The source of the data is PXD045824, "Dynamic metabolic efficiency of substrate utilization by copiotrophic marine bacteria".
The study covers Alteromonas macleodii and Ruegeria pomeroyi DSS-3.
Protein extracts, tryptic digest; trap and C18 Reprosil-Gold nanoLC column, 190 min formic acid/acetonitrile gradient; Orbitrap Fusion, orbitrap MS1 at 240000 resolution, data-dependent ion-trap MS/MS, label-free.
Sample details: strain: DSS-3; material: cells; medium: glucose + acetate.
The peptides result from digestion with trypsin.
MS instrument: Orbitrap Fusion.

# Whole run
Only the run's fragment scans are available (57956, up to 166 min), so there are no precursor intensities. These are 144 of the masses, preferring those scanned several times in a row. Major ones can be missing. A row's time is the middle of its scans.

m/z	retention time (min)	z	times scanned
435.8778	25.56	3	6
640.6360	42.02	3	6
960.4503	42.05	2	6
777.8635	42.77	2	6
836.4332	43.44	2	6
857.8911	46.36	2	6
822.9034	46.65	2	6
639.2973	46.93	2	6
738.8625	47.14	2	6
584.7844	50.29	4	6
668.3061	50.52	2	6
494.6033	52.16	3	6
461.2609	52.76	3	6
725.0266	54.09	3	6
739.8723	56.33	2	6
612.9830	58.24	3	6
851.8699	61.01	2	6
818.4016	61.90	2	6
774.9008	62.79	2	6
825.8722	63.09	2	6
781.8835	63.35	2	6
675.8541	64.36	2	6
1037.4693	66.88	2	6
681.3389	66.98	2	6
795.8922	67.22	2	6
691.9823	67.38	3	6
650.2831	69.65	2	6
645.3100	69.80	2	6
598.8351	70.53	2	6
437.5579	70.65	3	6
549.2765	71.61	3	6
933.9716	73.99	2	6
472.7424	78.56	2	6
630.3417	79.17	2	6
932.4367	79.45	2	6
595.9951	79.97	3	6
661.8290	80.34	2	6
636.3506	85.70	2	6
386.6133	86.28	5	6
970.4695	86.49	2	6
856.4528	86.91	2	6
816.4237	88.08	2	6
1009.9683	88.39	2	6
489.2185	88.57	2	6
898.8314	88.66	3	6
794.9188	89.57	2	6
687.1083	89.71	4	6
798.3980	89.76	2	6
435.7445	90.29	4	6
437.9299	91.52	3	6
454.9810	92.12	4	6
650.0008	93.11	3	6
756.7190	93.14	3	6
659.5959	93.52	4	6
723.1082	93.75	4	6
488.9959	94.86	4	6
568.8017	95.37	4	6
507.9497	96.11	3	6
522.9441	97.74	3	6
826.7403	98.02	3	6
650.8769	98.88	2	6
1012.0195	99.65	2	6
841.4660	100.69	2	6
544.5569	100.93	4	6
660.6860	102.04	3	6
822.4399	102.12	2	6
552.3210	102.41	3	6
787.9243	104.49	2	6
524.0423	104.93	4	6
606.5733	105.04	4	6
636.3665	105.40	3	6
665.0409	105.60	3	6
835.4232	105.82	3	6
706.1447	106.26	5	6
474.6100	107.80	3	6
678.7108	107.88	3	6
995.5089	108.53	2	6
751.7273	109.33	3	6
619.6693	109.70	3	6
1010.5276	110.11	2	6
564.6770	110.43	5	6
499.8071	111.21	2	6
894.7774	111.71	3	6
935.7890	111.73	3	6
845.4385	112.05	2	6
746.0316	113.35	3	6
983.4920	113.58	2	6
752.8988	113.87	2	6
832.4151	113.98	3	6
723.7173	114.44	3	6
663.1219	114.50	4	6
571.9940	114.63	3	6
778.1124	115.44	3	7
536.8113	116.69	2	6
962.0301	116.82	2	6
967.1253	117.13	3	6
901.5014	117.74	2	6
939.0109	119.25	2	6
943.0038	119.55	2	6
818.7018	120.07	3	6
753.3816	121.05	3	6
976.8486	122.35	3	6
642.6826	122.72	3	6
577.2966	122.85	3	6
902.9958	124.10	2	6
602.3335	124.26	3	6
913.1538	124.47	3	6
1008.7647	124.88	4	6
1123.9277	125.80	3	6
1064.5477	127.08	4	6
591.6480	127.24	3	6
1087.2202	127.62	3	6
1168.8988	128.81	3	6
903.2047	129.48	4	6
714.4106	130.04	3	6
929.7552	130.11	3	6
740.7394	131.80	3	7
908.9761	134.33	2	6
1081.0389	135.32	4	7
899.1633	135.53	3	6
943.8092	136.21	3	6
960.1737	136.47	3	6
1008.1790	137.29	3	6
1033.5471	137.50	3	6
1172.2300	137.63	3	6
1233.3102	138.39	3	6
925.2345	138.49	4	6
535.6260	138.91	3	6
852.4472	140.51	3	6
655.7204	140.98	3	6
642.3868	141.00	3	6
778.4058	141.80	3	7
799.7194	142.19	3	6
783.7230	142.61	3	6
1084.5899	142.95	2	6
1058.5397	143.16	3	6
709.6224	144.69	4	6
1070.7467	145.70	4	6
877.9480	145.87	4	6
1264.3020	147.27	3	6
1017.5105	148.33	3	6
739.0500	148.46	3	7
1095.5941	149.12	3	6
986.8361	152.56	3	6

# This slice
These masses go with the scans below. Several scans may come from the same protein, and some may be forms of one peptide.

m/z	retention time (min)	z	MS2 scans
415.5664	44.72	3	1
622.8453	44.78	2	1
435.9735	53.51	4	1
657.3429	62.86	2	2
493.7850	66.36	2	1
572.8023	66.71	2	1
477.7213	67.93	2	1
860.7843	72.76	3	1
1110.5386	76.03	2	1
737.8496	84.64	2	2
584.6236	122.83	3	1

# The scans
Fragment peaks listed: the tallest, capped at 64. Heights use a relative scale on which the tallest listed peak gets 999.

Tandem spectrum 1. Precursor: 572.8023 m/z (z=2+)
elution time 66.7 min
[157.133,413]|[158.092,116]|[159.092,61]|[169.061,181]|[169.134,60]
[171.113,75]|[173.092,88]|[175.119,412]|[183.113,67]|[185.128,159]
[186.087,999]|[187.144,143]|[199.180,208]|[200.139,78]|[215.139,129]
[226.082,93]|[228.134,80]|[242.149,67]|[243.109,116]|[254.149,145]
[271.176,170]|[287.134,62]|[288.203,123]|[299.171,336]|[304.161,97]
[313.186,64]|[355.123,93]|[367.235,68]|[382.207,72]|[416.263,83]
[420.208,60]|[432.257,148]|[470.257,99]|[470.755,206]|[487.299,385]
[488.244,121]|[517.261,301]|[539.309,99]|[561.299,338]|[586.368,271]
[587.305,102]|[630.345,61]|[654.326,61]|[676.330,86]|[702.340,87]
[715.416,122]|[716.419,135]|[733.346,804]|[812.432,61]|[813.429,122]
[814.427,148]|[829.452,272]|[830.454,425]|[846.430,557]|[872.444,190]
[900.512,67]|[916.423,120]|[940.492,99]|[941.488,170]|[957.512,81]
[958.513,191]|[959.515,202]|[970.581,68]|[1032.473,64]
Plausible peptides: {"ANILGDEGISR": "98%"}
Source protein: Transcriptional regulator, AraC family (SPO1057, Q5LUJ7)
Assignments:
158.092  a2
169.061  b2-NH3
171.113  internal LG
175.119  y1
186.087  b2
200.139  internal NI-CO
228.134  internal NI
271.176  a3
299.171  b3
432.257  y4
561.299  y5
676.330  y6
733.346  y7
846.430  y8
959.515  y9
Likely also present: ALQNEVAQLR, 2+, precursor 571.32. Ions: b2 185.128, y2 288.203, b3 313.186, y3 416.263, y4 487.299, y5 586.368, y7 829.452, y8 957.512

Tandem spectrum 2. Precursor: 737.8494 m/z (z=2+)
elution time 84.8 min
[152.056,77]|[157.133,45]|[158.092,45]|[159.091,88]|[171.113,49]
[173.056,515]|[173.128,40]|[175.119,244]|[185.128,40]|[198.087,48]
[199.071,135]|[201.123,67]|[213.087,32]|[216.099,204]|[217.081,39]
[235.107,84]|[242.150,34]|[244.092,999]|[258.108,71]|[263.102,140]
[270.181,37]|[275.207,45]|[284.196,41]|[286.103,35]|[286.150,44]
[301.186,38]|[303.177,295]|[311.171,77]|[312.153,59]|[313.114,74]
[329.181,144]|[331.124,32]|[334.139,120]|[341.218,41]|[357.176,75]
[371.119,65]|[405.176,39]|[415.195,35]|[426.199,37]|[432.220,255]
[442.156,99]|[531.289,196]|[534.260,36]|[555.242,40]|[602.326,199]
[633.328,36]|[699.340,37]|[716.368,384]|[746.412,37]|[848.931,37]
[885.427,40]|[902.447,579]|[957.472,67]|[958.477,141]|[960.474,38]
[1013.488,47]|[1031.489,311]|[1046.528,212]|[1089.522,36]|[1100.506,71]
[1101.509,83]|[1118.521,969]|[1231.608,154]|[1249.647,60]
Plausible peptides: {"DGALSEWNAVEQR": "99%"}
Source protein: Iron-sulfur cluster-binding protein (SPO2041, Q5LRT3)
Assignments:
157.133  internal AL-CO
158.092  y1-NH3
159.091  imm W
171.113  internal AV
173.056  b2
173.128  internal LS-CO
175.119  y1
185.128  internal AL
199.071  internal SE-H2O
201.123  internal LS
216.099  a3
217.081  internal SE
242.150  internal GAL
244.092  b3
258.108  internal EQ
286.150  y2-NH3
303.177  y2
329.181  a4
357.176  b4
415.195  y3-NH3
426.199  b5-H2O
432.220  y3
531.289  y4
555.242  b6-H2O
602.326  y5
699.340  y6-NH3
716.368  y6
885.427  y7-NH3
902.447  y7
1013.488  y8-H2O
1031.489  y8
1100.506  y9-H2O
1101.509  y9-H2O 13C
1118.521  y9
1231.608  y10

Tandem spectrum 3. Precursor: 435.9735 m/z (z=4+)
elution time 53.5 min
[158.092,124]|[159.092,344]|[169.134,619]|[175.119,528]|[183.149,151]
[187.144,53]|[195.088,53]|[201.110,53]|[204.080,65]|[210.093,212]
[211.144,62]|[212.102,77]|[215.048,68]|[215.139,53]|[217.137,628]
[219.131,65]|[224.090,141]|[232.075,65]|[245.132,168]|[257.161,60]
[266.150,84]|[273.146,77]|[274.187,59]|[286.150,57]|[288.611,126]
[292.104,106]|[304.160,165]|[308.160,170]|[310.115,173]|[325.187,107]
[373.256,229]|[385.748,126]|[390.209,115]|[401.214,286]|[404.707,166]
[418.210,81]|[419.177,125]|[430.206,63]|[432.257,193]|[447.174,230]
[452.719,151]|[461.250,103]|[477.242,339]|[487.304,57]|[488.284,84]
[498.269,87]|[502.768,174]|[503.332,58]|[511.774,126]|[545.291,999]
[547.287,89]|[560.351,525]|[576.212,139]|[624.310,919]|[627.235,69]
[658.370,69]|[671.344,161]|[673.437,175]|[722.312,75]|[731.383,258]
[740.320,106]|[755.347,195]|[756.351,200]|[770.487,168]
Plausible peptides: {"AC(cam)SEGHESLPLGSIRK": "90%"}
Source protein: Uncharacterized protein (SPO2771, Q5LPS8)
Assignments:
204.080  a2
232.075  b2
385.748  y7²⁺
503.332  y4
560.351  y5
673.437  y6
770.487  y7
Likely also present: HGDHEWGDVVR, 3+, precursor 436.20. Ions: y1 175.119, b2 195.088, y2 274.187, b3 310.115, y3 373.256, b4 447.174, y4 488.284, b5 576.212, y6 731.383

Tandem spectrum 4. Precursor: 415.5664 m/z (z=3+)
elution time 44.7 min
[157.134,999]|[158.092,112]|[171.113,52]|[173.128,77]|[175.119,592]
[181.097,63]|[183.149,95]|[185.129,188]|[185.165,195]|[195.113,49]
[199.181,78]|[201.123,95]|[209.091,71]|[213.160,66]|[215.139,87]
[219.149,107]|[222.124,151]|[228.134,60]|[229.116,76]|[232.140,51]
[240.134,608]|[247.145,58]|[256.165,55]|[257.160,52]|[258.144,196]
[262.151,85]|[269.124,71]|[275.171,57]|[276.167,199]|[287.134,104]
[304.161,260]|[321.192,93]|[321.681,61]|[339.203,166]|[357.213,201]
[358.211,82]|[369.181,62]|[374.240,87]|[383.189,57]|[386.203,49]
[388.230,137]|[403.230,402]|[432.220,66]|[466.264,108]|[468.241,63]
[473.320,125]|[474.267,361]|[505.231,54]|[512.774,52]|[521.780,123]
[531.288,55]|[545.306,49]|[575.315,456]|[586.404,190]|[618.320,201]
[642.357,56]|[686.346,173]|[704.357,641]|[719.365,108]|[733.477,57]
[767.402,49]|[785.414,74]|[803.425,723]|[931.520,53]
Plausible peptides: {"AIEKVETAVER": "99%"}
Source protein: Iron-sulfur cluster-binding protein (SPO2041, Q5LRT3)
Assignments:
157.134  a2
158.092  y1-NH3
171.113  internal AV
175.119  y1
185.129  b2
201.123  internal VE-CO
229.116  internal VE
240.134  internal EK-H2O
258.144  internal EK
287.134  y2-NH3
304.161  y2
339.203  internal EKV-H2O
357.213  internal EKV
386.203  y3-NH3
403.230  y3
466.264  y8²⁺
474.267  y4
521.780  y9-H2O²⁺
575.315  y5
686.346  y6-H2O
704.357  y6
785.414  y7-H2O
803.425  y7
931.520  y8

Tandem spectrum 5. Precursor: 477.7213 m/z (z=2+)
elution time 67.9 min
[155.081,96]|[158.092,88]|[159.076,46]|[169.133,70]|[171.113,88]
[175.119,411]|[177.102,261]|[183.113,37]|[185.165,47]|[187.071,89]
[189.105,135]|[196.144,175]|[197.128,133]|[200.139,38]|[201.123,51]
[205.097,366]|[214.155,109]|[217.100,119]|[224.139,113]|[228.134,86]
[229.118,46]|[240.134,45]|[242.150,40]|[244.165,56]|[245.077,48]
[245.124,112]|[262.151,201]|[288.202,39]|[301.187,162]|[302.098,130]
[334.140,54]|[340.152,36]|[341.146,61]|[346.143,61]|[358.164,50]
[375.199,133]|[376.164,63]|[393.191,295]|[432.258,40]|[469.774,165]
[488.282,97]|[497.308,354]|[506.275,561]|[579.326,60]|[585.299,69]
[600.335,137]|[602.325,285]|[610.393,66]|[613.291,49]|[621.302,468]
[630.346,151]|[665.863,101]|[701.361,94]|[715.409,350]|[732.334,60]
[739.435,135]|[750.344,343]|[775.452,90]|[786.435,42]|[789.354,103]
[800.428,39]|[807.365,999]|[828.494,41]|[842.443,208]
Plausible peptides: {"FGEDLMSR": "99%"}
Source protein: Iron-sulfur cluster-binding protein (SPO2041, Q5LRT3)
Assignments:
158.092  y1-NH3
159.076  internal GE-CO
175.119  y1
177.102  a2
187.071  internal GE
201.123  internal DL-CO
205.097  b2
229.118  internal DL
245.077  internal ED
245.124  y2-NH3
262.151  y2
302.098  internal GED
334.140  b3
376.164  y3-NH3
393.191  y3
506.275  y4
621.302  y5
732.334  y6-H2O
750.344  y6
789.354  y7-H2O
807.365  y7

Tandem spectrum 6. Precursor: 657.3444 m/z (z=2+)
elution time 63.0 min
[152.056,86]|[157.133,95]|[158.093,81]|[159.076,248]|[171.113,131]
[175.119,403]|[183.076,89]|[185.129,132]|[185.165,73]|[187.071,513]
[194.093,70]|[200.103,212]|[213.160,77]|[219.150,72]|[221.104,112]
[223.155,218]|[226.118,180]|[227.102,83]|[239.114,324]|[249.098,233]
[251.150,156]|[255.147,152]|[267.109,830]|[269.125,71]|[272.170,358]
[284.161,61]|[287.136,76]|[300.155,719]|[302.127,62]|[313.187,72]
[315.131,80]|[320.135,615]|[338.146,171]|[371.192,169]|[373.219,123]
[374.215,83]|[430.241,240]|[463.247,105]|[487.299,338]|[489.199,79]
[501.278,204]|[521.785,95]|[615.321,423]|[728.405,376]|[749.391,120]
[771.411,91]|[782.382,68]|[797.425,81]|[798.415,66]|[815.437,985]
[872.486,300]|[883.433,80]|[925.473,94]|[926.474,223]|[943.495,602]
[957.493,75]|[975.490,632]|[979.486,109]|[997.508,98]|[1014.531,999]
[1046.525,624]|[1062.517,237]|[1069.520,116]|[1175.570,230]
Plausible peptides: {"DAIAQSLNAGTPR": "99%"}
Source protein: Transcriptional regulator, AraC family (SPO1057, Q5LUJ7)
Assignments:
157.133  internal AI-CO
158.093  y1-NH3
159.076  a2
175.119  y1
185.129  internal AI
187.071  b2
200.103  internal AQ
255.147  y2-NH3
269.125  internal AQS-H2O
272.170  y2
287.136  internal AQS
300.155  b3
313.187  internal IAQ
371.192  b4
373.219  y3
430.241  y4
463.247  y9-H2O²⁺
501.278  y5
615.321  y6
728.405  y7
797.425  y8-H2O
798.415  y8-NH3
815.437  y8
926.474  y9-NH3
943.495  y9
997.508  y10-NH3
1014.531  y10
Likely also present: HEAPEFDIAAGR, 2+, precursor 656.82. Ions: b2 267.109, b3 338.146, y4 374.215, y5 487.299, y7 749.391, y9 975.490, y10 1046.525, y11 1175.570

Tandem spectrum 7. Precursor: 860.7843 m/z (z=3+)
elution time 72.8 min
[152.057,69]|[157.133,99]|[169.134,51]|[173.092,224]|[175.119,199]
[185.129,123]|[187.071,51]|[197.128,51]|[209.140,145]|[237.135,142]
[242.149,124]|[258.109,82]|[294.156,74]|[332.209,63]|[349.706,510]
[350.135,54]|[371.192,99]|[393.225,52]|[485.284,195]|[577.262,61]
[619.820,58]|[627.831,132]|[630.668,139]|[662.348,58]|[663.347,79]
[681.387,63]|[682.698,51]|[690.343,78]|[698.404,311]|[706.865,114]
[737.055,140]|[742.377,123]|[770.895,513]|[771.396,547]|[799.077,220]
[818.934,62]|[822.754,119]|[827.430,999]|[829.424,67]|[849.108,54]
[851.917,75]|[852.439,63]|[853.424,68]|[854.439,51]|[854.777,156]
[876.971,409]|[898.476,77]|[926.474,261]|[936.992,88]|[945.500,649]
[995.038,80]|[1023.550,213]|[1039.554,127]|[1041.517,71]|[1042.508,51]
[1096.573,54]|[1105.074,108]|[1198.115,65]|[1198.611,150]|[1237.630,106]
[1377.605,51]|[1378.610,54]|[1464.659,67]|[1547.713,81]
Plausible peptides: unknown

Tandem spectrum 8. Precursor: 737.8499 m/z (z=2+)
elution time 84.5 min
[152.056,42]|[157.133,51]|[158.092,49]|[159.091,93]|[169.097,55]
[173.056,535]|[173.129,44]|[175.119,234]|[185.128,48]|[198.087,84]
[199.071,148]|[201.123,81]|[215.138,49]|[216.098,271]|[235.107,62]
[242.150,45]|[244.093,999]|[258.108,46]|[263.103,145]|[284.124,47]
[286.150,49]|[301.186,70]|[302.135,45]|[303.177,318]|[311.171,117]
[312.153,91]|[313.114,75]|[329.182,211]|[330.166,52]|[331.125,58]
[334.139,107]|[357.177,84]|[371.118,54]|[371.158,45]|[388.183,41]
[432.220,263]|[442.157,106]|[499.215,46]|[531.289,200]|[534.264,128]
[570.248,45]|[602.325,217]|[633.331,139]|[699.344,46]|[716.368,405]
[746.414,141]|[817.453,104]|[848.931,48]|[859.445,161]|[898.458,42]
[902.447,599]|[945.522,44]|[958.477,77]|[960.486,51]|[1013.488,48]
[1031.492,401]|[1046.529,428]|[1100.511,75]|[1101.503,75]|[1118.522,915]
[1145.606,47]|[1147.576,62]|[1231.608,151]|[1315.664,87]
Same precursor as scan 2 and at about the same time. Recurring here: that scan's y3, y4, y5, y6, y7, y8, y9 and y10.
Plausible peptides: {"DGALSEWNAVEQR": "99%"}
Source protein: Iron-sulfur cluster-binding protein (SPO2041, Q5LRT3)
Assignments:
157.133  internal AL-CO
158.092  y1-NH3
159.091  imm W
173.056  b2
173.129  internal LS-CO
175.119  y1
185.128  internal AL
201.123  internal LS
216.098  a3
242.150  internal GAL
244.093  b3
258.108  internal EQ
286.150  y2-NH3
303.177  y2
312.153  internal LSE-H2O
329.182  a4
330.166  internal LSE
357.177  b4
432.220  y3
531.289  y4
602.325  y5
699.344  y6-NH3
716.368  y6
902.447  y7
1013.488  y8-H2O
1031.492  y8
1100.511  y9-H2O
1101.503  y9-NH3
1118.522  y9
1231.608  y10

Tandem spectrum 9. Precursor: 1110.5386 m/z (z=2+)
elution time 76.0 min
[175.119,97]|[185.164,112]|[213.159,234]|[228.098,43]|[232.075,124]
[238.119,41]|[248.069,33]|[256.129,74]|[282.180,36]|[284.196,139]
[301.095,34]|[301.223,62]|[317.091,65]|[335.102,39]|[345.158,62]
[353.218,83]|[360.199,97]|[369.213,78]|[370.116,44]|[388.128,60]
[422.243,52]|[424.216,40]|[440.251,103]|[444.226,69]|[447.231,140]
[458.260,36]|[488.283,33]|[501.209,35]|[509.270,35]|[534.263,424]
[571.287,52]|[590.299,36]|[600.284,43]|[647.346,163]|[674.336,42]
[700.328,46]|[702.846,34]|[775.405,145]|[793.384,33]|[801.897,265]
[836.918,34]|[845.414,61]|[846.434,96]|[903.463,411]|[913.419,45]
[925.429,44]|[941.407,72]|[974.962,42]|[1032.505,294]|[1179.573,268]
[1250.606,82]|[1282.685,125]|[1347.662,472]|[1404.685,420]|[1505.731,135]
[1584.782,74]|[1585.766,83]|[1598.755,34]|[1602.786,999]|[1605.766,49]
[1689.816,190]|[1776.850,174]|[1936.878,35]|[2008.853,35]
Plausible peptides: {"VLAC(cam)SSPTGPAFEGAQISSGQR": "99%"}
Source protein: Iron-sulfur cluster-binding protein (SPO2041, Q5LRT3)
Assignments:
175.119  y1
185.164  a2
213.159  b2
232.075  internal AC(cam)
238.119  internal PTG-H2O
248.069  internal C(cam)S
256.129  internal PTG
284.196  b3
317.091  internal C(cam)SS-H2O
335.102  internal C(cam)SS
345.158  internal LAC(cam)
360.199  y3
424.216  internal PTGPA
444.226  b4
447.231  y4
534.263  y5
571.287  internal PTGPAF
600.284  b6-H2O
647.346  y6
674.336  y13²⁺
702.846  y14²⁺
775.405  y7
793.384  y16-NH3²⁺
801.897  y16²⁺
845.414  y17²⁺
846.434  y8
903.463  y9
1032.505  y10
1179.573  y11
1250.606  y12
1347.662  y13
1404.685  y14
1505.731  y15
1584.782  y16-H2O
1585.766  y16-NH3
1602.786  y16
1689.816  y17
1776.850  y18
1936.878  y19

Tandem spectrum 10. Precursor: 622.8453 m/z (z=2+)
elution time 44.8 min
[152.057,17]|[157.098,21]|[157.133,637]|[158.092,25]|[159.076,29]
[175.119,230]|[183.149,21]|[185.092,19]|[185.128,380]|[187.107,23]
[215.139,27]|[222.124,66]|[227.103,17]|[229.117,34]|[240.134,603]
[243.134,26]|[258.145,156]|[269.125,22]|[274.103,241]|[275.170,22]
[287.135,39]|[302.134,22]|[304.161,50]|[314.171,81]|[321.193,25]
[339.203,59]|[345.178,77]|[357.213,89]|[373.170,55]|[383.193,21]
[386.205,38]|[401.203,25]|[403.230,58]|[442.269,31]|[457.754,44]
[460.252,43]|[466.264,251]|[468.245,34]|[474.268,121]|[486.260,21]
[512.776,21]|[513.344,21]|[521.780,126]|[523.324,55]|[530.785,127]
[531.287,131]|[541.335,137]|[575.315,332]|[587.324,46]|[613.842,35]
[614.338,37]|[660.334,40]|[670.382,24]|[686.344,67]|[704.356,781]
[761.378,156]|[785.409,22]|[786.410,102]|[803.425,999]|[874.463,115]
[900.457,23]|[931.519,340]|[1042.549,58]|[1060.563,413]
The same neutral mass as scan 4, at another charge and at about the same time. The peaks in common include that scan's y2, y3, y4, y5, y6, y7, y8 and y8²⁺.
Plausible peptides: {"AIEKVETAVER": "99%"}
Source protein: Iron-sulfur cluster-binding protein (SPO2041, Q5LRT3)
Assignments:
157.133  a2
158.092  y1-NH3
175.119  y1
185.128  b2
215.139  internal IE-CO
229.117  internal VE
240.134  internal EK-H2O
243.134  internal IE
258.145  internal EK
287.135  y2-NH3
302.134  internal ETA
304.161  y2
314.171  b3
339.203  internal EKV-H2O
357.213  internal EKV
386.205  y3-NH3
401.203  internal VETA
403.230  y3
442.269  b4
457.754  y8-NH3²⁺
466.264  y8²⁺
474.268  y4
521.780  y9-H2O²⁺
523.324  b5-H2O
530.785  y9²⁺
541.335  b5
575.315  y5
587.324  y10²⁺
613.842  parent-H2O²⁺
614.338  parent-NH3²⁺
670.382  b6
686.344  y6-H2O
704.356  y6
785.409  y7-H2O
803.425  y7
931.519  y8
1042.549  y9-H2O
1060.563  y9
Likely also present: TGDVITEAGQQK, 2+, precursor 623.82. Ions: b2 159.076, b3 274.103, y2 275.170, b4 373.170, y4 460.252, b5 486.260, y5 531.287, y6 660.334, y7 761.378, y8 874.463

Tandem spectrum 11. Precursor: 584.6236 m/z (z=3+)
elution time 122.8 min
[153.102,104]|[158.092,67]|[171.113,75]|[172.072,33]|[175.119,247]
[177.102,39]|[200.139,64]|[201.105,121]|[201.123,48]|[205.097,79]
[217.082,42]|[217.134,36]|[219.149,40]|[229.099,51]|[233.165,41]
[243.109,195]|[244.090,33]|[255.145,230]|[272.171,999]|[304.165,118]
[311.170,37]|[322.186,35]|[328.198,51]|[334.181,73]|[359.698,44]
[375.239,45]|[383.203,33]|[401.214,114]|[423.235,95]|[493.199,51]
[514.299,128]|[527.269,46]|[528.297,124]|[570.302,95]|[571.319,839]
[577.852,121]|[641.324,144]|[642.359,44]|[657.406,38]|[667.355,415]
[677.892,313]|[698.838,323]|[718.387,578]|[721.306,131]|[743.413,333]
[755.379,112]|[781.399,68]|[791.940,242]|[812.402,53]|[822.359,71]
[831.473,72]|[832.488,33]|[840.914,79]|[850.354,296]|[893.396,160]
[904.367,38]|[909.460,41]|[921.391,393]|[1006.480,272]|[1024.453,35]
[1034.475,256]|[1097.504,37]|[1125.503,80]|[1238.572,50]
Plausible peptides: unidentified

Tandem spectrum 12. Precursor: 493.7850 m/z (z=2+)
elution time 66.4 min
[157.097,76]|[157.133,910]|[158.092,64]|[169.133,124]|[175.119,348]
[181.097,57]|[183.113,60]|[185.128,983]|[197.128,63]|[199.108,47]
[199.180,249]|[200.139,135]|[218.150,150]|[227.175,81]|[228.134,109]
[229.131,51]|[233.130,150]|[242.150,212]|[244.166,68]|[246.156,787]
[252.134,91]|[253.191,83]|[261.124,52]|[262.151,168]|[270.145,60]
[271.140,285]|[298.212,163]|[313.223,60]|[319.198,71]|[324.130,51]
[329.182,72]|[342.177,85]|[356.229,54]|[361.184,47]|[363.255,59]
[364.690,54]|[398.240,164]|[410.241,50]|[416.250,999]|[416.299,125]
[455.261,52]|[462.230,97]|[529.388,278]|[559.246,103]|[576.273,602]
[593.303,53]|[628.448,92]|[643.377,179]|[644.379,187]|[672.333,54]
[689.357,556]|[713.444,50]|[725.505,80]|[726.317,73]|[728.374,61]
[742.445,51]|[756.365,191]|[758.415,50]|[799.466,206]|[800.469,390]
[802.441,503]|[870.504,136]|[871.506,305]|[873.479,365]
Plausible peptides: {"IALLNTDAR": "99%"}
Source protein: Iron-sulfur cluster-binding protein (SPO2041, Q5LRT3)
Assignments:
157.133  a2
158.092  y1-NH3
175.119  y1
185.128  b2
199.180  internal LL-CO
200.139  internal LN-CO
227.175  internal LL
228.134  internal LN
229.131  y2-NH3
246.156  y2
298.212  b3
329.182  internal LNT
361.184  y3
462.230  y4
559.246  y5-NH3
576.273  y5
672.333  y6-NH3
689.357  y6
802.441  y7
873.479  y8
Likely also present: IAGVNIPTAK, 2+, precursor 492.30. Ions: y2 218.150, b3 242.150, y3 319.198, y4 416.250, b5 455.261, y6 643.377, y7 742.445, y8 799.466, y9 870.504

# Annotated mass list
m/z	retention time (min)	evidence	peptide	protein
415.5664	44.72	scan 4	AIEKVETAVER	Iron-sulfur cluster-binding protein (Q5LRT3)
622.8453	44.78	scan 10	AIEKVETAVER	Iron-sulfur cluster-binding protein (Q5LRT3)
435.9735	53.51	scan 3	AC(cam)SEGHESLPLGSIRK	Uncharacterized protein (Q5LPS8)
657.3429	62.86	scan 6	DAIAQSLNAGTPR	Transcriptional regulator, AraC family (Q5LUJ7)
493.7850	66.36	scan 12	IALLNTDAR	Iron-sulfur cluster-binding protein (Q5LRT3)
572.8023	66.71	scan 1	ANILGDEGISR	Transcriptional regulator, AraC family (Q5LUJ7)
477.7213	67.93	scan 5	FGEDLMSR	Iron-sulfur cluster-binding protein (Q5LRT3)
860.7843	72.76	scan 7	no label	-
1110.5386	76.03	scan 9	VLAC(cam)SSPTGPAFEGAQISSGQR	Iron-sulfur cluster-binding protein (Q5LRT3)
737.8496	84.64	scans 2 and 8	DGALSEWNAVEQR	Iron-sulfur cluster-binding protein (Q5LRT3)
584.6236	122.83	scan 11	no label	-

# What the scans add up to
- Scans 1 and 6: 2 peptides of Transcriptional regulator, AraC family (SPO1057, Q5LUJ7). These scans cover residues 201-211 and 236-248 of its 332 residues.
- Scans 2, 4, 5, 8, 9, 10 and 12: 5 peptides of Iron-sulfur cluster-binding protein (SPO2041, Q5LRT3). These scans cover residues 66-78, 251-258, 400-421, 602-610 and 619-629 of its 679 residues.